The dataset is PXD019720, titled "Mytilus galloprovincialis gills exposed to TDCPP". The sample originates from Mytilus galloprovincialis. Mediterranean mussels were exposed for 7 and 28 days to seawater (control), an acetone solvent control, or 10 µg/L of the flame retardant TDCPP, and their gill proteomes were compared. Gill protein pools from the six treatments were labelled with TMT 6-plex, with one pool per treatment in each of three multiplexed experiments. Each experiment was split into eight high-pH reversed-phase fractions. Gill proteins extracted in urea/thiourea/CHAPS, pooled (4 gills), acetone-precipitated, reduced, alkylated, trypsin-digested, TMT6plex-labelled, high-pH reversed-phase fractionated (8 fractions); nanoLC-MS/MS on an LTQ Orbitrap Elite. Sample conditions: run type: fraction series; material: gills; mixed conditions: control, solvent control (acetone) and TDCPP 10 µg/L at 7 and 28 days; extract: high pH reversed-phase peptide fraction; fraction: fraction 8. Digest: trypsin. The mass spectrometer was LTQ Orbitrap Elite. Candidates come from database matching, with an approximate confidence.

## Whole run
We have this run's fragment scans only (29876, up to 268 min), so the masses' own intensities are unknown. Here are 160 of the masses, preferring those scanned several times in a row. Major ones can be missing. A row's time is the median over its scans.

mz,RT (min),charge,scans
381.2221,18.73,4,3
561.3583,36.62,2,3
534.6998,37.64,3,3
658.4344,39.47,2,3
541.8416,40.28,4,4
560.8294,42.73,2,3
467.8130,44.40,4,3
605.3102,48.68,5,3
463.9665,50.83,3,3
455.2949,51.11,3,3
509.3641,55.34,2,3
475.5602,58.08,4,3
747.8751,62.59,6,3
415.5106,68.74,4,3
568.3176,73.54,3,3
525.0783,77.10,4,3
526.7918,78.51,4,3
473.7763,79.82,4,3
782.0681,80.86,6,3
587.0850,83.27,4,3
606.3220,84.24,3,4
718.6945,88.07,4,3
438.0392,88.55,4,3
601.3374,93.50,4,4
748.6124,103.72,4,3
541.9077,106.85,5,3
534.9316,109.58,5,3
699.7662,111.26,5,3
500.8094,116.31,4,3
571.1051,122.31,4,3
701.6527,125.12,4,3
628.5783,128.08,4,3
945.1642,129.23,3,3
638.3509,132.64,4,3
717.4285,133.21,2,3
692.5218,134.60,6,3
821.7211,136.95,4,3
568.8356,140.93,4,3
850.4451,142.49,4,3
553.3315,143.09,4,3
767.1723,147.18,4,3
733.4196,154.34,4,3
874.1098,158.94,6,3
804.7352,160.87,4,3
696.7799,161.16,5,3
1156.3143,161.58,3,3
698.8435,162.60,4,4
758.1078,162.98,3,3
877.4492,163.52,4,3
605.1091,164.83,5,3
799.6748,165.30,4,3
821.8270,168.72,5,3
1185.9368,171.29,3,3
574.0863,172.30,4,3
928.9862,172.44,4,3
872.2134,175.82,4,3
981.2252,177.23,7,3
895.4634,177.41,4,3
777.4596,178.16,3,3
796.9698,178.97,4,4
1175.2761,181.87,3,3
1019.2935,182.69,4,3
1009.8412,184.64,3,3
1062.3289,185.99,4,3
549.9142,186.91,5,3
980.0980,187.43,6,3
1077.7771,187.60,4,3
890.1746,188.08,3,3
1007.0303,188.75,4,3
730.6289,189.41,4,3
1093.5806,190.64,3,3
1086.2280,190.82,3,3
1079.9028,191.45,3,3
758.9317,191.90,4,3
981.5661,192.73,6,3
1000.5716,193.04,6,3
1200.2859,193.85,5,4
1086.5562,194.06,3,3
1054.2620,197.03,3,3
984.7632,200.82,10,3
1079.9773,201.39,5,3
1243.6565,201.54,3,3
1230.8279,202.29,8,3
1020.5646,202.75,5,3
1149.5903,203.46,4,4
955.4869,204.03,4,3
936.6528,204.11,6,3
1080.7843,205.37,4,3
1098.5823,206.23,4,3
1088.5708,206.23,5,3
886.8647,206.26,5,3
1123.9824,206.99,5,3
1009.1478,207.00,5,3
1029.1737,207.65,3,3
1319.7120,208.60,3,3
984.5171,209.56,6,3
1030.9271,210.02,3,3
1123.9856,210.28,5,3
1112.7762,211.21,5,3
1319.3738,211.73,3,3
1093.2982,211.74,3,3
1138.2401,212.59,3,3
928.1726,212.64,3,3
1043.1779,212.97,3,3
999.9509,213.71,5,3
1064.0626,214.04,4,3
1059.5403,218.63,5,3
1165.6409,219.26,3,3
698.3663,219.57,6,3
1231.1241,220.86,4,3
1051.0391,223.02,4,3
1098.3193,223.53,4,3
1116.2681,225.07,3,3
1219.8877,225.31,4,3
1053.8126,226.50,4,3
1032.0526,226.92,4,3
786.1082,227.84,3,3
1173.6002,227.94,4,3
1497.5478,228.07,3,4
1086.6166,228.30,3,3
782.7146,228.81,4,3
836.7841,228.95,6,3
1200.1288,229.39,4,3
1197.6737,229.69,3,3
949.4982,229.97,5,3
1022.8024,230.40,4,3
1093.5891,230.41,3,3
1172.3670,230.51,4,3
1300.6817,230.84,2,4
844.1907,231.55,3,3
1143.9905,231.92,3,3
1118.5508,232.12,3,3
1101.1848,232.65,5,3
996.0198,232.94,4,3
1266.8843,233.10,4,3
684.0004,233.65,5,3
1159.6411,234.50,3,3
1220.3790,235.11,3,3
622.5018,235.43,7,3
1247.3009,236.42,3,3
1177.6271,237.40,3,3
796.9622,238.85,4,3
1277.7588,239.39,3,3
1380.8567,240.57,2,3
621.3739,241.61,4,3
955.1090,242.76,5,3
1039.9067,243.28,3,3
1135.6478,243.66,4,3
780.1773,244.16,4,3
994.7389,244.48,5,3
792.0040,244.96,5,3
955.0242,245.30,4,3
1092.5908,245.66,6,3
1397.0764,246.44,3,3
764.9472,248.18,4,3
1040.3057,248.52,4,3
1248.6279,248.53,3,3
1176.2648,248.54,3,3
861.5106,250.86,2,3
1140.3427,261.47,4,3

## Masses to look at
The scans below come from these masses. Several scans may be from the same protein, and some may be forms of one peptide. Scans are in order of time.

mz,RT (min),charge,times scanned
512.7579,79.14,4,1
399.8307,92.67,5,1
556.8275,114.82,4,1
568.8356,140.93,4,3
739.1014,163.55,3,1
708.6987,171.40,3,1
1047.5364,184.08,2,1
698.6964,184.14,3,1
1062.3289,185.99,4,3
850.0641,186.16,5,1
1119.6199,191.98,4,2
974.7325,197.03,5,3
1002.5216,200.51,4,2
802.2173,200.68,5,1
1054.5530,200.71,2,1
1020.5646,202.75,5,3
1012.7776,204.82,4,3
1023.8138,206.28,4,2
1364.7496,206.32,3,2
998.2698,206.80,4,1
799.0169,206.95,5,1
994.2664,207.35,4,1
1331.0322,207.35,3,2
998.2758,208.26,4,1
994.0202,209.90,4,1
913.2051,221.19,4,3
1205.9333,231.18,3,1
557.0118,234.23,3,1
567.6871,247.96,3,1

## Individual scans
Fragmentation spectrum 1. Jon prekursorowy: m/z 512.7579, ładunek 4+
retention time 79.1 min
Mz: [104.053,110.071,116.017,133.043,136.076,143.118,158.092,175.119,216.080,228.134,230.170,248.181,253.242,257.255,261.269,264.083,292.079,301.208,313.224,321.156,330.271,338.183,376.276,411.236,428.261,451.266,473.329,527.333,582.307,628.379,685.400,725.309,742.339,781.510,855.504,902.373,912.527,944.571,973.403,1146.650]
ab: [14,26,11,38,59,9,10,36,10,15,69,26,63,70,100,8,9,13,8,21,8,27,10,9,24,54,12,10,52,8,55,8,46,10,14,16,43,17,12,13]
Suggested sequence: [TMT6plex]-HGK[TMT6plex]YMAC[Carbamidomethyl]C[Carbamidomethyl]MLYR (prob. 99%)
Ions assigned:
mz,ion
175.119,y1 +R
338.183,y2 +Y
451.266,y3 +L
582.307,y4 +M
742.339,y5 +C[Carbamidomethyl]
902.373,y6 +C[Carbamidomethyl]
973.403,y7 +A
781.510,b3 +[TMT6plex]-HGK[TMT6plex]
944.571,b4 +Y
1146.650,b6 +MA
158.092,y1-NH3
321.156,y2-NH3
725.309,y5-NH3
104.053,imm(M)
110.071,imm(H)
133.043,imm(C(cam))
136.076,imm(Y)
230.170,tag ion

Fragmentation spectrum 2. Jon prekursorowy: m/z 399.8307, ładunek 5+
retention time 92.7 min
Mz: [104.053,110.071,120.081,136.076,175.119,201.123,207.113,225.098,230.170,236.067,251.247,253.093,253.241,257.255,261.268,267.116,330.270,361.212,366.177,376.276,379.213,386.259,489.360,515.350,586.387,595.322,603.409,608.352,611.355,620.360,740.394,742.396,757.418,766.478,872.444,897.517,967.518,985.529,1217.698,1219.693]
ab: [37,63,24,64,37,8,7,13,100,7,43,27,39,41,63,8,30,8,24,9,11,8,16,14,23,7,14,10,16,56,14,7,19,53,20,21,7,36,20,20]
Suggested sequence: LDHK[TMT6plex]FDLMYAK[TMT6plex]R (prob. 99%)
Ions assigned:
mz,ion
175.119,y1 +R
603.409,y3 +AK[TMT6plex]
766.478,y4 +Y
897.517,y5 +M
366.177,b3 +LDH
985.529,b6 +K[TMT6plex]FD
515.350,y2-NH3
586.387,y3-NH3
967.518,b6-H2O
201.123,a2
225.098,internal-DH-CO
253.093,internal-DH
620.360,internal-K[TMT6plex]FD
757.418,internal-DHK[TMT6plex]F
104.053,imm(M)
110.071,imm(H)
120.081,imm(F)
136.076,imm(Y)
230.170,tag ion

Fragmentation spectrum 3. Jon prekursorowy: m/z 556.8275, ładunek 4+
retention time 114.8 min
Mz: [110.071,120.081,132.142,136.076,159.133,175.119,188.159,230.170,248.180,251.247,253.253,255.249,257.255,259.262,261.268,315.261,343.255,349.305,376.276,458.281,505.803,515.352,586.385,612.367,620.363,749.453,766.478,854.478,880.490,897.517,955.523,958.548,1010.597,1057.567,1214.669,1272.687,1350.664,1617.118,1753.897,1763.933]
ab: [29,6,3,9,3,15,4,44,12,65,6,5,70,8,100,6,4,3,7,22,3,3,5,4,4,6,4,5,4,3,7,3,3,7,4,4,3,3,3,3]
Relative to scan 2, this peptide measures about 229.16 Da heavier. The peaks in common include that scan's y1, y4 and y5.
Suggested sequence: [TMT6plex]-LDHK[TMT6plex]FDLMYAK[TMT6plex]R (prob. 99%)
Ions assigned:
mz,ion
175.119,y1 +R
766.478,y4 +YAK[TMT6plex]
897.517,y5 +M
1010.597,y6 +L
505.803,y6++
1272.687,y8 +FD
343.255,b1 +[TMT6plex]-L
458.281,b2 +D
515.352,y2-NH3
586.385,y3-NH3
749.453,y4-NH3
880.490,y5-NH3
315.261,a1
620.363,internal-K[TMT6plex]FD
110.071,imm(H)
120.081,imm(F)
136.076,imm(Y)
230.170,tag ion

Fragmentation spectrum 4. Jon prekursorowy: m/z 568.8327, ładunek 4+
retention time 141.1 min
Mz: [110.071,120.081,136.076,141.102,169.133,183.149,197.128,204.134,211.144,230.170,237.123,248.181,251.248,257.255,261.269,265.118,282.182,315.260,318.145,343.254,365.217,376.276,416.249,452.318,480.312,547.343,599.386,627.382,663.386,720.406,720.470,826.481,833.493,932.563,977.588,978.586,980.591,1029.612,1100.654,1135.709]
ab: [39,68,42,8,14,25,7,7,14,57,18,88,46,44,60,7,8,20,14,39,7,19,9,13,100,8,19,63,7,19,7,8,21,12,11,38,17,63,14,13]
Suggested sequence: [TMT6plex]-IHFPLATYAPVISAE[Carbamidomethyl]K[TMT6plex] (prob. 70%)
Ions assigned:
mz,ion
376.276,y1 +K[TMT6plex]
720.406,y4 +SAE[Carbamidomethyl]
833.493,y5 +I
932.563,y6 +V
1029.612,y7 +P
1100.654,y8 +A
343.254,b1 +[TMT6plex]-I
480.312,b2 +H
627.382,b3 +F
315.260,a1
452.318,a2
599.386,a3
169.133,internal-PV-CO
183.149,internal-PL-CO
197.128,internal-PV
211.144,internal-PL
237.123,internal-TY-CO
265.118,internal-TY
282.182,internal-PLA
110.071,imm(H)
120.081,imm(F)
136.076,imm(Y)
230.170,tag ion

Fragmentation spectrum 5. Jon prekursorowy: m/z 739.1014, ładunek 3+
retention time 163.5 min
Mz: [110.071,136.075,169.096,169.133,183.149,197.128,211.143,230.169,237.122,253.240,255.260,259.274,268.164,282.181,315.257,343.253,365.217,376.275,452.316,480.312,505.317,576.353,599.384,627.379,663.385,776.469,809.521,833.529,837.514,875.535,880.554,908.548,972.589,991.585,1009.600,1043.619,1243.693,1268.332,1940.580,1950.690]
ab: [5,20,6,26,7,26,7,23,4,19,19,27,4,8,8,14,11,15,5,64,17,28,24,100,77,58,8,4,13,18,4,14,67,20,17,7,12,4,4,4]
Suggested sequence: [TMT6plex]-IHFPLATYAPVISAEK[TMT6plex] (prob. 99%)
Ions assigned:
mz,ion
376.275,y1 +K[TMT6plex]
505.317,y2 +E
576.353,y3 +A
663.385,y4 +S
776.469,y5 +I
875.535,y6 +V
972.589,y7 +P
1043.619,y8 +A
343.253,b1 +[TMT6plex]-I
480.312,b2 +H
627.379,b3 +F
837.514,b5 +PL
908.548,b6 +A
1009.600,b7 +T
1243.693,b9 +YA
991.585,b7-H2O
315.257,a1
452.316,a2
599.384,a3
809.521,a5
880.554,a6
169.096,internal-AP
169.133,internal-PV-CO
183.149,internal-PL-CO
197.128,internal-PV
211.143,internal-PL
268.164,internal-APV
282.181,internal-PLA
110.071,imm(H)
136.075,imm(Y)
230.169,tag ion

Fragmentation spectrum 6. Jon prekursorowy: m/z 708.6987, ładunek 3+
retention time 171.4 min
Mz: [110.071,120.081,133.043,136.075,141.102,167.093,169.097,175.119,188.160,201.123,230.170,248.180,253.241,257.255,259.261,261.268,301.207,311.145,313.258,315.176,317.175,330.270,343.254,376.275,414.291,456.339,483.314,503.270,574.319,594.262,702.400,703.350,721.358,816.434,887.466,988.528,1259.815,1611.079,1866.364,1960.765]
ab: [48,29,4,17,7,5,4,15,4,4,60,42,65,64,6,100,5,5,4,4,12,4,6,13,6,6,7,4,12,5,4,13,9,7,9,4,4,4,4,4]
Suggested sequence: [TMT6plex]-ALC[Carbamidomethyl]M[Oxidation]LSNTTAIAEAWAR (prob. 90%)
Ions assigned:
mz,ion
175.119,y1 +R
503.270,y4 +AWA
703.350,y6 +AE
816.434,y7 +I
887.466,y8 +A
988.528,y9 +T
301.207,b1 +[TMT6plex]-A
414.291,b2 +L
574.319,b3 +C[Carbamidomethyl]
721.358,b4 +M[Oxidation]
133.043,imm(C(cam))
230.170,tag ion

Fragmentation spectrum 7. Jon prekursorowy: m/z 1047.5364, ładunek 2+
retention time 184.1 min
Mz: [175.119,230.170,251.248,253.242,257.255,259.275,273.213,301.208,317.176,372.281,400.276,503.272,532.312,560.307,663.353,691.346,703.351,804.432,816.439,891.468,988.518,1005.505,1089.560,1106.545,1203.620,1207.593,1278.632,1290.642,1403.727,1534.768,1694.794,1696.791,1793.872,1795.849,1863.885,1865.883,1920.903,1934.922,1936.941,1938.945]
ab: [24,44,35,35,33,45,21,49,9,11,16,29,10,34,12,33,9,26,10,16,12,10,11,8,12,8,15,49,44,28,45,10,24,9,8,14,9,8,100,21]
Suggested sequence: [TMT6plex]-AVC[Carbamidomethyl]MLSNTTAIAEAWAR (prob. 99%)
Ions assigned:
mz,ion
175.119,y1 +R
503.272,y4 +AWA
703.351,y6 +AE
816.439,y7 +I
988.518,y9 +TA
1089.560,y10 +T
1203.620,y11 +N
1290.642,y12 +S
1403.727,y13 +L
1534.768,y14 +M
1694.794,y15 +C[Carbamidomethyl]
1793.872,y16 +V
301.208,b1 +[TMT6plex]-A
400.276,b2 +V
560.307,b3 +C[Carbamidomethyl]
691.346,b4 +M
804.432,b5 +L
891.468,b6 +S
1005.505,b7 +N
1106.545,b8 +T
1207.593,b9 +T
1278.632,b10 +A
273.213,a1
372.281,a2
532.312,a3
663.353,a4
230.170,tag ion

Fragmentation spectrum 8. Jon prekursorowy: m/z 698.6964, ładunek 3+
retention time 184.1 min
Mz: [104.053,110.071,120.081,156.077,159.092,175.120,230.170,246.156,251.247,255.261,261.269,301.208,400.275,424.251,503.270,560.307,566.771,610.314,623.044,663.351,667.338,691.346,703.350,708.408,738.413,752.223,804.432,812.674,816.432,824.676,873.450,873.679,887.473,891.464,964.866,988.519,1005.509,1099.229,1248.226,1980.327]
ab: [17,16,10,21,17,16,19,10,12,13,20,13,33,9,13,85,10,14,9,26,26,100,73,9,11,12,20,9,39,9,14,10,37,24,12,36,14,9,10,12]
The same neutral mass as scan 7, at another charge and at about the same time. Recurring here: that scan's b5, b6, b7, y1, y4, y6, y7 and y9.
Suggested sequence: [TMT6plex]-AVC[Carbamidomethyl]MLSNTTAIAEAWAR (prob. 99%)
Ions assigned:
mz,ion
175.120,y1 +R
246.156,y2 +A
503.270,y4 +AW
703.350,y6 +AE
816.432,y7 +I
887.473,y8 +A
988.519,y9 +T
301.208,b1 +[TMT6plex]-A
400.275,b2 +V
560.307,b3 +C[Carbamidomethyl]
691.346,b4 +M
804.432,b5 +L
891.464,b6 +S
1005.509,b7 +N
873.450,b6-H2O
663.351,a4
104.053,imm(M)
159.092,imm(W)
230.170,tag ion

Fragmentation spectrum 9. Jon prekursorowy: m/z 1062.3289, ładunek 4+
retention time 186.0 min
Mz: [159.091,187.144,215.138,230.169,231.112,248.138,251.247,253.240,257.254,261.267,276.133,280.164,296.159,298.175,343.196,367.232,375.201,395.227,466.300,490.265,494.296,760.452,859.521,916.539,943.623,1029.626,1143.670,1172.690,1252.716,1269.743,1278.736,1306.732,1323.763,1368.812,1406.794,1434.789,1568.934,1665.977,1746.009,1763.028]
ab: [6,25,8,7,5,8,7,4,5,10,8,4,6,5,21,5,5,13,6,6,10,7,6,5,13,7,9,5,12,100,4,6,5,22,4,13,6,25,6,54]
Suggested sequence: TIQFVDWC[Carbamidomethyl]PTGFK[TMT6plex]VGINYQPPTVVPGGDLAK[TMT6plex]VQR (prob. 90%)
Ions assigned:
mz,ion
943.623,y6
1172.690,y9 +GGD
1269.743,y10 +P
1368.812,y11 +V
1568.934,y13 +TV
1665.977,y14 +P
1763.028,y15 +P
215.138,b2 +TI
343.196,b3 +Q
490.265,b4 +F
1252.716,y10-NH3
1746.009,y15-NH3
187.144,a2
248.138,internal-QF-CO
276.133,internal-QF
280.164,internal-PTV-H2O
296.159,internal-PPT
298.175,internal-PTV
375.201,internal-QFV
395.227,internal-PPTV
494.296,internal-PPTVV
760.452,internal-PTGFK[TMT6plex]
859.521,internal-PTGFK[TMT6plex]V
159.091,imm(W)
230.169,tag ion

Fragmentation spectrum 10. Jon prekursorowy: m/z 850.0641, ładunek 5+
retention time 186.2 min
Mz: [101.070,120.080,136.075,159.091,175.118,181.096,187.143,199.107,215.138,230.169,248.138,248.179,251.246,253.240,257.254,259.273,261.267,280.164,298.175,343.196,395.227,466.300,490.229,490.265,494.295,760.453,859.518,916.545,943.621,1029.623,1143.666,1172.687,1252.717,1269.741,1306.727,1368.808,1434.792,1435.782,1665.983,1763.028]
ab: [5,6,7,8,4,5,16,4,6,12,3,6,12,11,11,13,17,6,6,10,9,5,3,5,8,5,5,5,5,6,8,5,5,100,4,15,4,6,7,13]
The same neutral mass as scan 9, in a different charge state and at about the same time. Shared peaks include scan 9's b3, b4, y6, y9, y10, y11, y14 and y15.
Suggested sequence: TIQFVDWC[Carbamidomethyl]PTGFK[TMT6plex]VGINYQPPTVVPGGDLAK[TMT6plex]VQR (prob. 90%)
Ions assigned:
mz,ion
175.118,y1 +R
943.621,y6
1172.687,y9 +GGD
1269.741,y10 +P
1368.808,y11 +V
1665.983,y14 +PTV
1763.028,y15 +P
215.138,b2 +TI
343.196,b3 +Q
490.265,b4 +F
1252.717,y10-NH3
187.143,a2
181.096,internal-PT-H2O
199.107,internal-PT
280.164,internal-PTV-H2O
298.175,internal-PTV
395.227,internal-PPTV
490.229,internal-QFVD
494.295,internal-PPTVV
760.453,internal-PTGFK[TMT6plex]
859.518,internal-PTGFK[TMT6plex]V
101.070,imm(Q)
120.080,imm(F)
136.075,imm(Y)
159.091,imm(W)
230.169,tag ion

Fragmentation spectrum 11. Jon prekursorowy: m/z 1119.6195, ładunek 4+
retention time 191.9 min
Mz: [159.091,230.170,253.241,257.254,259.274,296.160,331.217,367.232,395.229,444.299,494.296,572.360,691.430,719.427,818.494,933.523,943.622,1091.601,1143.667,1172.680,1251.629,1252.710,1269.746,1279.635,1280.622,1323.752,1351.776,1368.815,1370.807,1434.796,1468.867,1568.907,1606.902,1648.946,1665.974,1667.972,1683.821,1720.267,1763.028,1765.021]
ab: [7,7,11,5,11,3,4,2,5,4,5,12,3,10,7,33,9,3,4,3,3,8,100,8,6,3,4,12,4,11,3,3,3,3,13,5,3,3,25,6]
Relative to scan 9, the neutral mass is about 229.16 Da heavier. Shared peaks include scan 9's y6, y9, y10, y11, y13, y14 and y15. Shifted by that mass: scan 9's b2 to 444.299, b3 to 572.360, b4 to 719.427.
Suggested sequence: [TMT6plex]-TIQFVDWC[Carbamidomethyl]PTGFK[TMT6plex]VGINYQPPTVVPGGDLAK[TMT6plex]VQR (prob. 90%)
Ions assigned:
mz,ion
943.622,y6
1172.680,y9 +GGD
1269.746,y10 +P
1368.815,y11 +V
1568.907,y13 +TV
1665.974,y14 +P
1763.028,y15 +P
331.217,b1 +[TMT6plex]-T
444.299,b2 +I
572.360,b3 +Q
719.427,b4 +F
818.494,b5 +V
933.523,b6 +D
1279.635,b8 +WC[Carbamidomethyl]
1252.710,y10-NH3
1351.776,y11-NH3
1648.946,y14-NH3
691.430,a4
1251.629,a8
296.160,internal-PPT
395.229,internal-PPTV
494.296,internal-PPTVV
159.091,imm(W)
230.170,tag ion

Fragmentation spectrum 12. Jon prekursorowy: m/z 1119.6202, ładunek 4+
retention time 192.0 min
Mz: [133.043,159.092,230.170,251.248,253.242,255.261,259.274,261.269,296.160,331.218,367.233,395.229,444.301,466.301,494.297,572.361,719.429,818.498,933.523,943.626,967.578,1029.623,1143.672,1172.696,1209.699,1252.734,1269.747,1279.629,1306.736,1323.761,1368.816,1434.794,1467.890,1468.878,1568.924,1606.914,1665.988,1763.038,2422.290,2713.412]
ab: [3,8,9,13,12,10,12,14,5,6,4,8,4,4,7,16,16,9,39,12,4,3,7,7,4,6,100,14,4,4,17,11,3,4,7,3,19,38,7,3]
Same precursor as scan 11 and at about the same time. Recurring here: that scan's b8, y6, y9, y10, y11, y13, y14 and y15.
Suggested sequence: [TMT6plex]-TIQFVDWC[Carbamidomethyl]PTGFK[TMT6plex]VGINYQPPTVVPGGDLAK[TMT6plex]VQR (prob. 90%)
Ions assigned:
mz,ion
943.626,y6
1172.696,y9 +GGD
1269.747,y10 +P
1368.816,y11 +V
1467.890,y12 +V
1568.924,y13 +T
1665.988,y14 +P
1763.038,y15 +P
331.218,b1 +[TMT6plex]-T
444.301,b2 +I
572.361,b3 +Q
719.429,b4 +F
818.498,b5 +V
933.523,b6 +D
1279.629,b8 +WC[Carbamidomethyl]
2422.290,b17
2713.412,b19 +YQ
296.160,internal-PPT
395.229,internal-PPTV
494.297,internal-PPTVV
133.043,imm(C(cam))
159.092,imm(W)
230.170,tag ion

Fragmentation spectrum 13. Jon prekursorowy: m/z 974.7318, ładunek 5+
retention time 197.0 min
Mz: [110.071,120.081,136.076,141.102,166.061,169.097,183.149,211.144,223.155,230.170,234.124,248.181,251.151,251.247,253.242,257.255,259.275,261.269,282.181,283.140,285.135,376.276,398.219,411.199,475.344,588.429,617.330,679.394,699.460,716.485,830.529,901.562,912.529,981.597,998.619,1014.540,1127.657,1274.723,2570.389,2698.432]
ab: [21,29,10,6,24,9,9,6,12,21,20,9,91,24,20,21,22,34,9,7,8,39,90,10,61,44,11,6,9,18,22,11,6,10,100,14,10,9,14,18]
Suggested sequence: IHFPLATYAPVISAEK[TMT6plex]AYHEQLSVAEITNATFEPANQLVK[TMT6plex] (prob. 90%)
Ions assigned:
mz,ion
376.276,y1 +K[TMT6plex]
475.344,y2 +V
588.429,y3 +L
716.485,y4 +Q
830.529,y5 +N
901.562,y6 +A
998.619,y7 +P
1127.657,y8 +E
1274.723,y9 +F
251.151,b2 +IH
398.219,b3 +F
679.394,b6 +PLA
1014.540,b9 +TYA
699.460,y4-NH3
981.597,y7-NH3
223.155,a2
141.102,internal-AP-CO
169.097,internal-AP
183.149,internal-PL-CO
211.144,internal-PL
282.181,internal-PLA
283.140,internal-PAN
285.135,internal-HF
411.199,internal-PANQ
617.330,internal-PLATYA
110.071,imm(H)
120.081,imm(F)
136.076,imm(Y)
230.170,tag ion

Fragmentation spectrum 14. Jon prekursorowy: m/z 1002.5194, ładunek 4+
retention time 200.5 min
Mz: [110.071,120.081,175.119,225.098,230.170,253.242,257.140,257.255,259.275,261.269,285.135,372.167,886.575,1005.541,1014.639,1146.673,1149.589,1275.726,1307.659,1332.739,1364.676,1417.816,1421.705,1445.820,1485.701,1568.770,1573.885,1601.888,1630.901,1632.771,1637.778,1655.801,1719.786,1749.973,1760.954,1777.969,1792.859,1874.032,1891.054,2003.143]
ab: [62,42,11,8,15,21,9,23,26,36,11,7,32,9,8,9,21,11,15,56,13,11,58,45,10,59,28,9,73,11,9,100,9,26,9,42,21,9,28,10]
Suggested sequence: [TMT6plex]-K[TMT6plex]LADQC[Carbamidomethyl]TGLQGFLIFHSFGGGTGSGFTSLLM[Oxidation]ER (prob. 90%)
Ions assigned:
mz,ion
175.119,y1 +R
1485.701,y15
1632.771,y16 +F
886.575,b4
1014.639,b5 +Q
1275.726,b7 +C[Carbamidomethyl]T
1332.739,b8 +G
1445.820,b9 +L
1573.885,b10 +Q
1630.901,b11 +G
1777.969,b12 +F
1891.054,b13 +L
1005.541,y9-CH4SO
1149.589,y11-CH4SO
1307.659,y13-CH4SO
1364.676,y14-CH4SO
1421.705,y15-CH4SO
1568.770,y16-CH4SO
1655.801,y17-CH4SO
1792.859,y18-CH4SO
1760.954,b12-NH3
1874.032,b13-NH3
1749.973,a12
225.098,internal-HS
257.140,internal-FH-CO
285.135,internal-FH
372.167,internal-FHS
110.071,imm(H)
120.081,imm(F)
230.170,tag ion

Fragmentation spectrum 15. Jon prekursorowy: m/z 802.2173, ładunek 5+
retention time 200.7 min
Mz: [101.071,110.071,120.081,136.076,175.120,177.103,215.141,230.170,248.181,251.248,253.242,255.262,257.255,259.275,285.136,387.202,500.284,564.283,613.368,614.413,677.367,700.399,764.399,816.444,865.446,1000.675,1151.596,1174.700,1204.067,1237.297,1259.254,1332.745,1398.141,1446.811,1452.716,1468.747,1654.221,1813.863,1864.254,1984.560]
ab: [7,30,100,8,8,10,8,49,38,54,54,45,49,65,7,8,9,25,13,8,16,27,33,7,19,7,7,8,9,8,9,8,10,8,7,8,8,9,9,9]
Suggested sequence: [TMT6plex]-K[TMT6plex]LADQC[Carbamidomethyl]TGLQGFLIFHSFGGGTGSGFTSLLM[Oxidation]ER (prob. 60%)
Ions assigned:
mz,ion
175.120,y1 +R
564.283,y4 +LM[Oxidation]E
677.367,y5 +L
764.399,y6 +S
865.446,y7 +T
1332.745,b8
387.202,y3-CH4SO
500.284,y4-CH4SO
613.368,y5-CH4SO
700.399,y6-CH4SO
101.071,imm(Q)
110.071,imm(H)
120.081,imm(F)
230.170,tag ion

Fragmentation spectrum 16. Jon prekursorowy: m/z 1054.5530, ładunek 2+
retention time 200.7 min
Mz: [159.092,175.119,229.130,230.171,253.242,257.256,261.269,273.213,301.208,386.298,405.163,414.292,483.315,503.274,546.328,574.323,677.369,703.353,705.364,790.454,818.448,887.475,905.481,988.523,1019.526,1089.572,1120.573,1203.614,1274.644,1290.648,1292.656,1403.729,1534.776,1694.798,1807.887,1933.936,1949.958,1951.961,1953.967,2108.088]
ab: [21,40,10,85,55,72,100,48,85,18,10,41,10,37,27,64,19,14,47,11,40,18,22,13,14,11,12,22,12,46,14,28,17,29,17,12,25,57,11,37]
Compared with scan 6, this peptide measures about 15.98 Da lighter. Shared peaks include that scan's b1, b2, b3, y1, y4, y6, y8 and y9. Moved by the same mass: scan 6's b4 to 705.364.
Suggested sequence: [TMT6plex]-ALC[Carbamidomethyl]MLSNTTAIAEAWAR (prob. 90%)
Ions assigned:
mz,ion
175.119,y1 +R
503.274,y4 +AWA
703.353,y6 +AE
887.475,y8 +AI
988.523,y9 +T
1089.572,y10 +T
1203.614,y11 +N
1290.648,y12 +S
1403.729,y13 +L
1534.776,y14 +M
1694.798,y15 +C[Carbamidomethyl]
1807.887,y16 +L
301.208,b1 +[TMT6plex]-A
414.292,b2 +L
574.323,b3 +C[Carbamidomethyl]
705.364,b4 +M
818.448,b5 +L
905.481,b6 +S
1019.526,b7 +N
1120.573,b8 +T
1292.656,b10 +TA
229.130,y2-NH3
1274.644,b10-H2O
273.213,a1
386.298,a2
546.328,a3
677.369,a4
790.454,a5
2108.088,p
405.163,internal-LC[Carbamidomethyl]M
159.092,imm(W)
230.171,tag ion

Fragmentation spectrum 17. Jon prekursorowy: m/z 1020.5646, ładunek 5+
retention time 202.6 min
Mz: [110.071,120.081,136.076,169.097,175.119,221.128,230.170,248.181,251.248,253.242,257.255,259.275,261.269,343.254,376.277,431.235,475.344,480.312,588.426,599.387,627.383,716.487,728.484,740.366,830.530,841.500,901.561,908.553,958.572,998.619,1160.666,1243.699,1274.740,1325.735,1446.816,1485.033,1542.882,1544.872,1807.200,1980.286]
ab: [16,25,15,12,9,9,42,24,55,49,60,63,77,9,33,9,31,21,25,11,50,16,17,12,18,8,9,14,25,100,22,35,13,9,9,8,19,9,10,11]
Compared with scan 13, this peptide measures about 229.16 Da heavier. Shared peaks include that scan's y1, y2, y3, y4, y5, y6, y7 and y9. Moved by the same mass: that scan's b2 to 480.312, b3 to 627.383, b6 to 908.553, b9 to 1243.699.
Suggested sequence: [TMT6plex]-IHFPLATYAPVISAEK[TMT6plex]AYHEQLSVAEITNATFEPANQLVK[TMT6plex] (prob. 90%)
Ions assigned:
mz,ion
376.277,y1 +K[TMT6plex]
475.344,y2 +V
588.426,y3 +L
716.487,y4 +Q
830.530,y5 +N
901.561,y6 +A
998.619,y7 +P
1274.740,y9 +FE
1446.816,y11 +AT
343.254,b1 +[TMT6plex]-I
480.312,b2 +H
627.383,b3 +F
908.553,b6 +PLA
1243.699,b9 +TYA
599.387,a3
169.097,internal-AP
110.071,imm(H)
120.081,imm(F)
136.076,imm(Y)
230.170,tag ion

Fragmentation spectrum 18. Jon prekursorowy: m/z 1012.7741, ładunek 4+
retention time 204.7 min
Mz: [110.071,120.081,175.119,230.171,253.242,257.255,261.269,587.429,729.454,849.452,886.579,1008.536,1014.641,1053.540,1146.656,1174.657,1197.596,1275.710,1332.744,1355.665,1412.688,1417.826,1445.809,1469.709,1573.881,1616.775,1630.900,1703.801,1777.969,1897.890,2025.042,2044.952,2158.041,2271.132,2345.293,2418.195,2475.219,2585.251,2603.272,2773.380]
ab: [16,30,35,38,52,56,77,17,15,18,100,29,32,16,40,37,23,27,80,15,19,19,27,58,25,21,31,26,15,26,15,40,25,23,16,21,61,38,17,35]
Against scan 14, the neutral mass is about 41.02 Da heavier. Recurring here: scan 14's b5, b7, b8, b9, b10, b11, b12 and y1.
Suggested sequence: [TMT6plex]-K[TMT6plex]LADQC[Carbamidomethyl]TGLQGFLIFH[Carbamidomethyl]SFGGGTGSGFTSLLMER (prob. 90%)
Ions assigned:
mz,ion
175.119,y1 +R
849.452,y7
1053.540,y9 +GF
1197.596,y11 +GS
1355.665,y13 +GT
1412.688,y14 +G
1469.709,y15 +G
1616.775,y16 +F
1703.801,y17 +S
1897.890,y18 +H[Carbamidomethyl]
2044.952,y19 +F
2158.041,y20 +I
2271.132,y21 +L
2418.195,y22 +F
2475.219,y23 +G
2603.272,y24 +Q
2773.380,y26 +GL
587.429,b1 +[TMT6plex]-K[TMT6plex]
886.579,b4 +LAD
1014.641,b5 +Q
1174.657,b6 +C[Carbamidomethyl]
1275.710,b7 +T
1332.744,b8 +G
1445.809,b9 +L
1573.881,b10 +Q
1630.900,b11 +G
1777.969,b12 +F
2345.293,b16
2585.251,y24-H2O
1417.826,a9
110.071,imm(H)
120.081,imm(F)
230.171,tag ion

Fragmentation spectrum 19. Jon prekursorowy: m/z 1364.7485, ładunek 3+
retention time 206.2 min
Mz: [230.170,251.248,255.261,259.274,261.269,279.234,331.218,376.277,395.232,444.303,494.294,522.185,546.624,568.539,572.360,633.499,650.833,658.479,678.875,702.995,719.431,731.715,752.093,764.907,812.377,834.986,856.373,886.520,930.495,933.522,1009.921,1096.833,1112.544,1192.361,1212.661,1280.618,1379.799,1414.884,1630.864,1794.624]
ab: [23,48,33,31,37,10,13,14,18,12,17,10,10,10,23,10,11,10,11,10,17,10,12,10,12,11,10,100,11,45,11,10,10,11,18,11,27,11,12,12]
Relative to scan 11, this peptide measures about 383.23 Da lighter. The peaks in common include that scan's b1, b2, b3, b4 and b6. Shifted by that mass: that scan's y10 to 886.520 (y7 here), y15 to 1379.799 (y12 here).
Suggested sequence: [TMT6plex]-TIQFVDWC[Carbamidomethyl]PTGFK[TMT6plex]VGINYQPPTVVPGGDLAK[TMT6plex] (prob. 90%)
Ions assigned:
mz,ion
376.277,y1 +K[TMT6plex]
886.520,y7
1379.799,y12
331.218,b1 +[TMT6plex]-T
444.303,b2 +I
572.360,b3 +Q
719.431,b4 +F
933.522,b6 +VD
395.232,internal-PPTV
230.170,tag ion

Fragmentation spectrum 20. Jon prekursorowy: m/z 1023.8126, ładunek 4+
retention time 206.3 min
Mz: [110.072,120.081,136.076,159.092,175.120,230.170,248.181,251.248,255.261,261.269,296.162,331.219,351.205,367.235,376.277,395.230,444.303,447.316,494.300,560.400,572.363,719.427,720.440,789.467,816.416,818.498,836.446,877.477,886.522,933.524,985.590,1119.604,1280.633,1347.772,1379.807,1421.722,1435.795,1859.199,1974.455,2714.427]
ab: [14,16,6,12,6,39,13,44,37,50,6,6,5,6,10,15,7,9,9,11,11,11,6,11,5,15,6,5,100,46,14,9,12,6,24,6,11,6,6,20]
Same neutral mass as scan 19, in a different charge state and at about the same time. The peaks in common include that scan's b1, b2, b3, b4, b6, y1, y7 and y12.
Suggested sequence: [TMT6plex]-TIQFVDWC[Carbamidomethyl]PTGFK[TMT6plex]VGINYQPPTVVPGGDLAK[TMT6plex] (prob. 90%)
Ions assigned:
mz,ion
376.277,y1 +K[TMT6plex]
447.316,y2 +A
560.400,y3 +L
789.467,y6 +GGD
886.522,y7 +P
985.590,y8 +V
1379.807,y12
331.219,b1 +[TMT6plex]-T
444.303,b2 +I
572.363,b3 +Q
719.427,b4 +F
818.498,b5 +V
933.524,b6 +D
1119.604,b7 +W
296.162,internal-PPT
395.230,internal-PPTV
494.300,internal-PPTVV
120.081,imm(F)
136.076,imm(Y)
159.092,imm(W)
230.170,tag ion

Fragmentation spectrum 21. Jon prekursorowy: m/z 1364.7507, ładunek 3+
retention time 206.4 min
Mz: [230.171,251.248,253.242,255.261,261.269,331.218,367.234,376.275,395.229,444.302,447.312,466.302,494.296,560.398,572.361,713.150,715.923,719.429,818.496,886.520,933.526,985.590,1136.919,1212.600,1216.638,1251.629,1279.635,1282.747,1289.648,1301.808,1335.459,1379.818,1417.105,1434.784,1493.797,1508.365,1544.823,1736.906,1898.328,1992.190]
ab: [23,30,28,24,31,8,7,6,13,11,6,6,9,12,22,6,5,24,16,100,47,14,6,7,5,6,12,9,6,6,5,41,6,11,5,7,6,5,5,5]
Same precursor as scan 19 and at about the same time. The peaks in common include scan 19's b1, b2, b3, b4, b6, y1, y7 and y12.
Suggested sequence: [TMT6plex]-TIQFVDWC[Carbamidomethyl]PTGFK[TMT6plex]VGINYQPPTVVPGGDLAK[TMT6plex] (prob. 90%)
Ions assigned:
mz,ion
376.275,y1 +K[TMT6plex]
447.312,y2 +A
560.398,y3 +L
886.520,y7
985.590,y8 +V
1282.747,y11 +PTV
1379.818,y12 +P
331.218,b1 +[TMT6plex]-T
444.302,b2 +I
572.361,b3 +Q
719.429,b4 +F
818.496,b5 +V
933.526,b6 +D
1279.635,b8 +WC[Carbamidomethyl]
395.229,internal-PPTV
494.296,internal-PPTVV
230.171,tag ion

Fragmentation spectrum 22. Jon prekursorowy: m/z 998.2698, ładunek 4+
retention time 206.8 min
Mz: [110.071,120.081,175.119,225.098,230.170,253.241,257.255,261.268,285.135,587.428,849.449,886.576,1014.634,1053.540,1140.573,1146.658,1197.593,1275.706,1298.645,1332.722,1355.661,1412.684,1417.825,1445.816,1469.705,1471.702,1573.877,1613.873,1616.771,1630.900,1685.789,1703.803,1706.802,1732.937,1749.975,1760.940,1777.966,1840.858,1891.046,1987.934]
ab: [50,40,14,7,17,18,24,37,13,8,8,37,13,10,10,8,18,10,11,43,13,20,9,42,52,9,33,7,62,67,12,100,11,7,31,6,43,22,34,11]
Suggested sequence: [TMT6plex]-K[TMT6plex]LADQC[Carbamidomethyl]TGLQGFLIFHSFGGPDQYTSLLMER as its M+2 isotope (prob. 90%)
Ions assigned:
mz,ion
175.119,y1 +R
849.449,y7
1140.573,y9 +QY
587.428,b1 +[TMT6plex]-K[TMT6plex]
886.576,b4 +LAD
1014.634,b5 +Q
1275.706,b7 +C[Carbamidomethyl]T
1332.722,b8 +G
1445.816,b9 +L
1573.877,b10 +Q
1630.900,b11 +G
1777.966,b12 +F
1891.046,b13 +L
1613.873,b11-NH3
1760.940,b12-NH3
1417.825,a9
1749.975,a12
225.098,internal-HS
285.135,internal-FH
110.071,imm(H)
120.081,imm(F)
230.170,tag ion

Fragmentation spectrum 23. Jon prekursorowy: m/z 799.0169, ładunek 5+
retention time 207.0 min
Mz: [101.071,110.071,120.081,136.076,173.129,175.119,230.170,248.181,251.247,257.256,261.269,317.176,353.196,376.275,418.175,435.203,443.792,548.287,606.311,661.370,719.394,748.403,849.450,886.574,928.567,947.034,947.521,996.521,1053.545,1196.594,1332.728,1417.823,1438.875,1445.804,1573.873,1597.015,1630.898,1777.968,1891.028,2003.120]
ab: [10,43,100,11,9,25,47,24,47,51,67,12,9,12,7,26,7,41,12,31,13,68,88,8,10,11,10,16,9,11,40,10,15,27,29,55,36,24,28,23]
Compared with scan 18, this peptide measures about 57.02 Da lighter. Recurring here: scan 18's b4, b8, b10, b11, b12, y1, y7 and y9.
Suggested sequence: [TMT6plex]-K[TMT6plex]LADQC[Carbamidomethyl]TGLQGFLIFHSFGGGTGSGFTSLLMER (prob. 90%)
Ions assigned:
mz,ion
175.119,y1 +R
435.203,y3 +ME
548.287,y4 +L
661.370,y5 +L
748.403,y6 +S
849.450,y7 +T
996.521,y8 +F
1053.545,y9 +G
886.574,b4
443.792,b4++
1332.728,b8
1573.873,b10 +LQ
1630.898,b11 +G
1777.968,b12 +F
418.175,y3-NH3
101.071,imm(Q)
110.071,imm(H)
120.081,imm(F)
230.170,tag ion

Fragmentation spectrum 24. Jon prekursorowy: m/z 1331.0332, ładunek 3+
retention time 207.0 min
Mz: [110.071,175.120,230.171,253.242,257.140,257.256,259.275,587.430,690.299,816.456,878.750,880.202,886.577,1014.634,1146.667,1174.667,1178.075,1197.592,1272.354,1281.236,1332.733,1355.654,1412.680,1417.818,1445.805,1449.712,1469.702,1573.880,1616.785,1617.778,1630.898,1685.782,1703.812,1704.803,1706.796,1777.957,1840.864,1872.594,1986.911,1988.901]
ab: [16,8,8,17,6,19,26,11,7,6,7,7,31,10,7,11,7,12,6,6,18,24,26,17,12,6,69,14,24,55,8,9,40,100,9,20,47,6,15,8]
The same neutral mass as scan 23, in a different charge state and at about the same time. Shared peaks include scan 23's b4, b8, b10, b11, b12 and y1.
Suggested sequence: [TMT6plex]-K[TMT6plex]LADQC[Carbamidomethyl]TGLQGFLIFHSFGGGTGSGFTSLLMER (prob. 90%)
Ions assigned:
mz,ion
175.120,y1 +R
1197.592,y11
1355.654,y13 +GT
1412.680,y14 +G
1469.702,y15 +G
1616.785,y16 +F
1703.812,y17 +S
1840.864,y18 +H
587.430,b1 +[TMT6plex]-K[TMT6plex]
886.577,b4 +LAD
1014.634,b5 +Q
1174.667,b6 +C[Carbamidomethyl]
1332.733,b8 +TG
1445.805,b9 +L
1573.880,b10 +Q
1630.898,b11 +G
1777.957,b12 +F
1685.782,y17-H2O
1146.667,a6
1417.818,a9
110.071,imm(H)
230.171,tag ion

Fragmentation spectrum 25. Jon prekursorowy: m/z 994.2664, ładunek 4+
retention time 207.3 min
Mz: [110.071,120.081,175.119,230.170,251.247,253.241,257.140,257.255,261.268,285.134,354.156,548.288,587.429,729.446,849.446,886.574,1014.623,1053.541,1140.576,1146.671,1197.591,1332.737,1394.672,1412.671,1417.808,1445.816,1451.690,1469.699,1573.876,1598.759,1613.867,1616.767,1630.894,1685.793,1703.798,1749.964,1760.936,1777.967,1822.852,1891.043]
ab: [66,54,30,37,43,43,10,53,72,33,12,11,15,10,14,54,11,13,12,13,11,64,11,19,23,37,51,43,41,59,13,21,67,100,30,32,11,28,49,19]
Suggested sequence: [TMT6plex]-K[TMT6plex]LADQC[Carbamidomethyl]TGLQGFLIFHSFGGGTGSGLTSLLM[Oxidation]ER as its M+1 isotope (prob. 90%)
Ions assigned:
mz,ion
175.119,y1 +R
1394.672,y14
1451.690,y15 +G
1598.759,y16 +F
1685.793,y17 +S
1822.852,y18 +H
587.429,b1 +[TMT6plex]-K[TMT6plex]
886.574,b4 +LAD
1014.623,b5 +Q
1332.737,b8 +C[Carbamidomethyl]TG
1445.816,b9 +L
1573.876,b10 +Q
1630.894,b11 +G
1777.967,b12 +F
1891.043,b13 +L
1613.867,b11-NH3
1760.936,b12-NH3
1749.964,a12
257.140,internal-FH-CO
285.134,internal-FH
110.071,imm(H)
120.081,imm(F)
230.170,tag ion

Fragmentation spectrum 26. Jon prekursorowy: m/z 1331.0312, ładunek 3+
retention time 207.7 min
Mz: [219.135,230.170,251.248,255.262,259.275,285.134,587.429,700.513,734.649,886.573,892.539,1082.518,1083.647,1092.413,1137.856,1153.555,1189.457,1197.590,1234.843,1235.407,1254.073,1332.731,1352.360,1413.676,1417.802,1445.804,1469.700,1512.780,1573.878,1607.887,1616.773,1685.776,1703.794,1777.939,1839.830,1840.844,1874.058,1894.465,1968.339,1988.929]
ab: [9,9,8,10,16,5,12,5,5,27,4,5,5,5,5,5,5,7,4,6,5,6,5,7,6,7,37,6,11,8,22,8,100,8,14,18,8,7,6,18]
Same precursor as scan 24. Shared peaks include scan 24's b9, b10, b12, y11, y15, y16, y17 and y18.
Suggested sequence: [TMT6plex]-K[TMT6plex]LADQC[Carbamidomethyl]TGLQGFLIFHSFGGGTGSGFTSLLMER (prob. 90%)
Ions assigned:
mz,ion
1197.590,y11
1469.700,y15
1616.773,y16 +F
1703.794,y17 +S
1840.844,y18 +H
587.429,b1 +[TMT6plex]-K[TMT6plex]
700.513,b2 +L
886.573,b4 +AD
1332.731,b8
1445.804,b9 +L
1573.878,b10 +Q
1777.939,b12 +GF
1685.776,y17-H2O
1874.058,b13-NH3
285.134,internal-FH
230.170,tag ion

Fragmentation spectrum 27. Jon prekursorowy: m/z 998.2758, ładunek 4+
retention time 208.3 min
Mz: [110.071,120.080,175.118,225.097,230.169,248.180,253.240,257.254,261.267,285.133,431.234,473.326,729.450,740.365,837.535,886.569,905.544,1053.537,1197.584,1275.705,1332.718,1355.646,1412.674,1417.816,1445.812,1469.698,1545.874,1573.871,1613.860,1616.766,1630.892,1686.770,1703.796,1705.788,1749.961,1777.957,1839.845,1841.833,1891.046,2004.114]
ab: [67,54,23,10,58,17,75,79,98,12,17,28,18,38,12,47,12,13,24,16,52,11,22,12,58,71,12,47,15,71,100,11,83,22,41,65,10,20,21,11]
Suggested sequence: [TMT6plex]-K[TMT6plex]LADQC[Carbamidomethyl]TGLQGFLIFHSFGGPDQYTSLLMER as its M+2 isotope (prob. 90%)
Ions assigned:
mz,ion
175.118,y1 +R
886.569,b4
1275.705,b7 +QC[Carbamidomethyl]T
1332.718,b8 +G
1445.812,b9 +L
1573.871,b10 +Q
1630.892,b11 +G
1777.957,b12 +F
1891.046,b13 +L
2004.114,b14 +I
1613.860,b11-NH3
1417.816,a9
1545.874,a10
1749.961,a12
110.071,imm(H)
120.080,imm(F)
230.169,tag ion

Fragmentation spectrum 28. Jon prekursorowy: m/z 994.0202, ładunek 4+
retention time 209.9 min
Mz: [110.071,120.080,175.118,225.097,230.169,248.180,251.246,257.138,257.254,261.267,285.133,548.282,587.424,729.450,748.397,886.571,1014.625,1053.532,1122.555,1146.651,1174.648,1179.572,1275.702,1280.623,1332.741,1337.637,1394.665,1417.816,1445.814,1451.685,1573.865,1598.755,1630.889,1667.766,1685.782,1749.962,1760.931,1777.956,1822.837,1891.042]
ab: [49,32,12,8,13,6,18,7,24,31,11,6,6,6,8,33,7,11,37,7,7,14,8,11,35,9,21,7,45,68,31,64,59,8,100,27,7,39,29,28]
Suggested sequence: [TMT6plex]-K[TMT6plex]LADQC[Carbamidomethyl]TGLQGFLIFHSFGGGTGSGLTSLLM[Oxidation]ER (prob. 90%)
Ions assigned:
mz,ion
175.118,y1 +R
587.424,b1 +[TMT6plex]-K[TMT6plex]
886.571,b4 +LAD
1014.625,b5 +Q
1174.648,b6 +C[Carbamidomethyl]
1275.702,b7 +T
1445.814,b9 +GL
1573.865,b10 +Q
1630.889,b11 +G
1777.956,b12 +F
1891.042,b13 +L
1760.931,b12-NH3
1417.816,a9
1749.962,a12
225.097,internal-HS
257.138,internal-FH-CO
285.133,internal-FH
110.071,imm(H)
120.080,imm(F)
230.169,tag ion

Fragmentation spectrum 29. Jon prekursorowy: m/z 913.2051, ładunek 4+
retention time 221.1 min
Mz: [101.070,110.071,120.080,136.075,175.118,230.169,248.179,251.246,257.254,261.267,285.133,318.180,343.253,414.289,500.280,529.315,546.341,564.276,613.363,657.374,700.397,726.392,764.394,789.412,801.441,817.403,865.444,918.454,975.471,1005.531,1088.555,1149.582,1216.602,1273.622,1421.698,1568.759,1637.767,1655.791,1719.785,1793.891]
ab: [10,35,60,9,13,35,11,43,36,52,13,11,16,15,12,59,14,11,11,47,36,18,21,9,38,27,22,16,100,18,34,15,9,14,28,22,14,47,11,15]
Against scan 14, the neutral mass is about 357.26 Da lighter. Shared peaks include that scan's y1. Moved by the same mass: scan 14's b4 to 529.315 (b3 here), b5 to 657.374 (b4 here), b7 to 918.454 (b6 here), b8 to 975.471 (b7 here), b9 to 1088.555 (b8 here).
Suggested sequence: [TMT6plex]-LADQC[Carbamidomethyl]TGLQGFLIFHSFGGGTGSGFTSLLM[Oxidation]ER (prob. 90%)
Ions assigned:
mz,ion
175.118,y1 +R
564.276,y4 +LM[Oxidation]E
764.394,y6 +SL
865.444,y7 +T
1719.785,y17
343.253,b1 +[TMT6plex]-L
414.289,b2 +A
529.315,b3 +D
657.374,b4 +Q
817.403,b5 +C[Carbamidomethyl]
918.454,b6 +T
975.471,b7 +G
1088.555,b8 +L
1216.602,b9 +Q
500.280,y4-CH4SO
613.363,y5-CH4SO
700.397,y6-CH4SO
801.441,y7-CH4SO
1005.531,y9-CH4SO
1149.582,y11-CH4SO
1421.698,y15-CH4SO
1568.759,y16-CH4SO
1655.791,y17-CH4SO
789.412,a5
285.133,internal-FH
318.180,internal-GFL
101.070,imm(Q)
110.071,imm(H)
120.080,imm(F)
230.169,tag ion

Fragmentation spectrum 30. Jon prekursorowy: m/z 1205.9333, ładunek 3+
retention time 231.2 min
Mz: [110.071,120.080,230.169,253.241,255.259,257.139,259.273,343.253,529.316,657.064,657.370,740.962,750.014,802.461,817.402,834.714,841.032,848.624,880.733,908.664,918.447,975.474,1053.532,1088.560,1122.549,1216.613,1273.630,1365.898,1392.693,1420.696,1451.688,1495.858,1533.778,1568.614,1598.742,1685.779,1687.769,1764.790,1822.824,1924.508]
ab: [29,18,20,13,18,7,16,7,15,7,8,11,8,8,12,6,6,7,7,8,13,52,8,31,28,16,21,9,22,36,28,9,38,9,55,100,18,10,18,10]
Relative to scan 29, the neutral mass is about 34.01 Da lighter. Shared peaks include scan 29's b1, b3, b4, b5, b6, b7, b8 and b9. Shifted by that mass: that scan's y17 to 1685.779.
Suggested sequence: [TMT6plex]-LADQC[Carbamidomethyl]TGLQGFLIFHSFGGGTGS[Dehydrated]GFTSLLMER (prob. 75%); else [TMT6plex]-LADQC[Carbamidomethyl]TGLQGFLIFHSFGGGTGSGFTS[Dehydrated]LLMER (prob. 5%)
Ions assigned, assuming the first:
mz,ion
1053.532,y9
1122.549,y10 +S[Dehydrated]
1451.688,y15
1598.742,y16 +F
1685.779,y17 +S
1822.824,y18 +H
343.253,b1 +[TMT6plex]-L
529.316,b3 +AD
657.370,b4 +Q
817.402,b5 +C[Carbamidomethyl]
918.447,b6 +T
975.474,b7 +G
1088.560,b8 +L
1216.613,b9 +Q
1273.630,b10 +G
1420.696,b11 +F
1533.778,b12 +L
1392.693,a11
110.071,imm(H)
120.080,imm(F)
230.169,tag ion

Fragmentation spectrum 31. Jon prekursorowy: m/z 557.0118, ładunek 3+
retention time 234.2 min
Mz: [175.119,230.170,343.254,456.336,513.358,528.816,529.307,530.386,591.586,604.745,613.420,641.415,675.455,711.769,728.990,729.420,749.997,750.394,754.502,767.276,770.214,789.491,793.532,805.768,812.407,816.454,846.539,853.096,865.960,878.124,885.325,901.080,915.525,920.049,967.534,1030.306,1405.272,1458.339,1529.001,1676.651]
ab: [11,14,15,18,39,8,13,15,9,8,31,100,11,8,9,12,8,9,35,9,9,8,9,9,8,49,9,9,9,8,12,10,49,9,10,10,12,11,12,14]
Suggested sequence: [TMT6plex]-LIGQIVSSITAS[Dehydrated]LR (prob. 60%); else [TMT6plex]-LIGQIVSSIT[Dehydrated]ASLR (prob. 25%)
Ions assigned, assuming the first:
mz,ion
175.119,y1 +R
529.307,y5
729.420,y7 +SI
816.454,y8 +S
915.525,y9 +V
343.254,b1 +[TMT6plex]-L
456.336,b2 +I
513.358,b3 +G
641.415,b4 +Q
754.502,b5 +I
613.420,a4
230.170,tag ion

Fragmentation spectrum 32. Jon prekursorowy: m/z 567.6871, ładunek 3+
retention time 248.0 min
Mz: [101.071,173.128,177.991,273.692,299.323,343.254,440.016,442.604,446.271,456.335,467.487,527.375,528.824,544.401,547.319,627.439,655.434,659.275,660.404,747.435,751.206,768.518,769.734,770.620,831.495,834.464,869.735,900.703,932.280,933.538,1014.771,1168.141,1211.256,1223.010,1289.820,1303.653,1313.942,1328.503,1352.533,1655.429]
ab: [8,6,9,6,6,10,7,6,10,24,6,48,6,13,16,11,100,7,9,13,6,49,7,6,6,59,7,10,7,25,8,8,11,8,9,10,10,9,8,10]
Suggested sequence: [TMT6plex]-LIAQIVSSITASLR (prob. 99%)
Ions assigned:
mz,ion
446.271,y4
547.319,y5 +T
660.404,y6 +I
747.435,y7 +S
834.464,y8 +S
933.538,y9 +V
343.254,b1 +[TMT6plex]-L
456.335,b2 +I
527.375,b3 +A
655.434,b4 +Q
768.518,b5 +I
627.439,a4
101.071,imm(Q)

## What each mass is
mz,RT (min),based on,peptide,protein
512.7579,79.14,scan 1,[TMT6plex]-HGK[TMT6plex]YMAC[Carbamidomethyl]C[Carbamidomethyl]MLYR,Tubulin alpha chain (A0A8B6G8A7)
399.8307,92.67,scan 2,LDHK[TMT6plex]FDLMYAK[TMT6plex]R,Tubulin alpha chain (A0A8B6G8A7)
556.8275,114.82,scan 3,[TMT6plex]-LDHK[TMT6plex]FDLMYAK[TMT6plex]R,Tubulin alpha chain (A0A8B6G8A7)
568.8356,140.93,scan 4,[TMT6plex]-IHFPLATYAPVISAE[Carbamidomethyl]K[TMT6plex] (uncertain),"Tubulin alpha chain (A0A8B6G8A7), if the peptide is right"
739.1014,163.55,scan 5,[TMT6plex]-IHFPLATYAPVISAEK[TMT6plex],Tubulin alpha chain (A0A8B6G8A7)
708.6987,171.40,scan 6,[TMT6plex]-ALC[Carbamidomethyl]M[Oxidation]LSNTTAIAEAWAR,a variant or close relative of Tubulin alpha chain (A0A8B6G8A7)
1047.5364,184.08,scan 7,[TMT6plex]-AVC[Carbamidomethyl]MLSNTTAIAEAWAR,Tubulin alpha chain (A0A8B6G8A7)
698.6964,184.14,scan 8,[TMT6plex]-AVC[Carbamidomethyl]MLSNTTAIAEAWAR,Tubulin alpha chain (A0A8B6G8A7)
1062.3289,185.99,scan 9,TIQFVDWC[Carbamidomethyl]PTGFK[TMT6plex]VGINYQPPTVVPGGDLAK[TMT6plex]VQR,Tubulin alpha chain (A0A8B6G8A7)
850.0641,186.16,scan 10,TIQFVDWC[Carbamidomethyl]PTGFK[TMT6plex]VGINYQPPTVVPGGDLAK[TMT6plex]VQR,Tubulin alpha chain (A0A8B6G8A7)
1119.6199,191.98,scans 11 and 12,[TMT6plex]-TIQFVDWC[Carbamidomethyl]PTGFK[TMT6plex]VGINYQPPTVVPGGDLAK[TMT6plex]VQR,Tubulin alpha chain (A0A8B6G8A7)
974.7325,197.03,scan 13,IHFPLATYAPVISAEK[TMT6plex]AYHEQLSVAEITNATFEPANQLVK[TMT6plex],a variant or close relative of Tubulin alpha chain (A0A8B6G8A7)
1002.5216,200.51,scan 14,[TMT6plex]-K[TMT6plex]LADQC[Carbamidomethyl]TGLQGFLIFHSFGGGTGSGFTSLLM[Oxidation]ER,Tubulin alpha chain (A0A8B6G8A7)
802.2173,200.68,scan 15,[TMT6plex]-K[TMT6plex]LADQC[Carbamidomethyl]TGLQGFLIFHSFGGGTGSGFTSLLM[Oxidation]ER (uncertain),"Tubulin alpha chain (A0A8B6G8A7), if the peptide is right"
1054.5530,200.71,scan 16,[TMT6plex]-ALC[Carbamidomethyl]MLSNTTAIAEAWAR,a variant or close relative of Tubulin alpha chain (A0A8B6G8A7)
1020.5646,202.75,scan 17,[TMT6plex]-IHFPLATYAPVISAEK[TMT6plex]AYHEQLSVAEITNATFEPANQLVK[TMT6plex],a variant or close relative of Tubulin alpha chain (A0A8B6G8A7)
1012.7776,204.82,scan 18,[TMT6plex]-K[TMT6plex]LADQC[Carbamidomethyl]TGLQGFLIFH[Carbamidomethyl]SFGGGTGSGFTSLLMER,Tubulin alpha chain (A0A8B6G8A7)
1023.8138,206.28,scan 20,[TMT6plex]-TIQFVDWC[Carbamidomethyl]PTGFK[TMT6plex]VGINYQPPTVVPGGDLAK[TMT6plex],Tubulin alpha chain (A0A8B6G8A7)
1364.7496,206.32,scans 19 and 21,[TMT6plex]-TIQFVDWC[Carbamidomethyl]PTGFK[TMT6plex]VGINYQPPTVVPGGDLAK[TMT6plex],Tubulin alpha chain (A0A8B6G8A7)
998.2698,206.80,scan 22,[TMT6plex]-K[TMT6plex]LADQC[Carbamidomethyl]TGLQGFLIFHSFGGPDQYTSLLMER as its M+2 isotope,a variant or close relative of Tubulin alpha chain (A0A8B6G8A7)
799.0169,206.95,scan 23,[TMT6plex]-K[TMT6plex]LADQC[Carbamidomethyl]TGLQGFLIFHSFGGGTGSGFTSLLMER,Tubulin alpha chain (A0A8B6G8A7)
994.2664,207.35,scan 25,[TMT6plex]-K[TMT6plex]LADQC[Carbamidomethyl]TGLQGFLIFHSFGGGTGSGLTSLLM[Oxidation]ER as its M+1 isotope,a variant or close relative of Tubulin alpha chain (A0A8B6G8A7)
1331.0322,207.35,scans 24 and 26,[TMT6plex]-K[TMT6plex]LADQC[Carbamidomethyl]TGLQGFLIFHSFGGGTGSGFTSLLMER,Tubulin alpha chain (A0A8B6G8A7)
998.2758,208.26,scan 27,[TMT6plex]-K[TMT6plex]LADQC[Carbamidomethyl]TGLQGFLIFHSFGGPDQYTSLLMER as its M+2 isotope,a variant or close relative of Tubulin alpha chain (A0A8B6G8A7)
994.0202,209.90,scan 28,[TMT6plex]-K[TMT6plex]LADQC[Carbamidomethyl]TGLQGFLIFHSFGGGTGSGLTSLLM[Oxidation]ER,a variant or close relative of Tubulin alpha chain (A0A8B6G8A7)
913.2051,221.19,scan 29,[TMT6plex]-LADQC[Carbamidomethyl]TGLQGFLIFHSFGGGTGSGFTSLLM[Oxidation]ER,Tubulin alpha chain (A0A8B6G8A7)
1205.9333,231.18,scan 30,[TMT6plex]-LADQC[Carbamidomethyl]TGLQGFLIFHSFGGGTGS[Dehydrated]GFTSLLMER (uncertain),"Tubulin alpha chain (A0A8B6G8A7), if the peptide is right"
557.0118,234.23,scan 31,[TMT6plex]-LIGQIVSSITAS[Dehydrated]LR (site uncertain),Tubulin alpha chain (A0A8B6G8A7)
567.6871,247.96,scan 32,[TMT6plex]-LIAQIVSSITASLR,a variant or close relative of Tubulin alpha chain (A0A8B6G8A7)

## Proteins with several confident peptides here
- Scans 1, 2, 3, 5, 6, 7, 8, 9, 10, 11, 12, 13, 14, 16, 17, 18, 19, 20, 21, 22, 23, 24, 25, 26, 27, 28, 29, 31 and 32: 14 peptides of Tubulin alpha chain (MGAL_10B003789, A0A8B6G8A7) or of its close relatives. Scans 4, 15 and 30 may belong here too.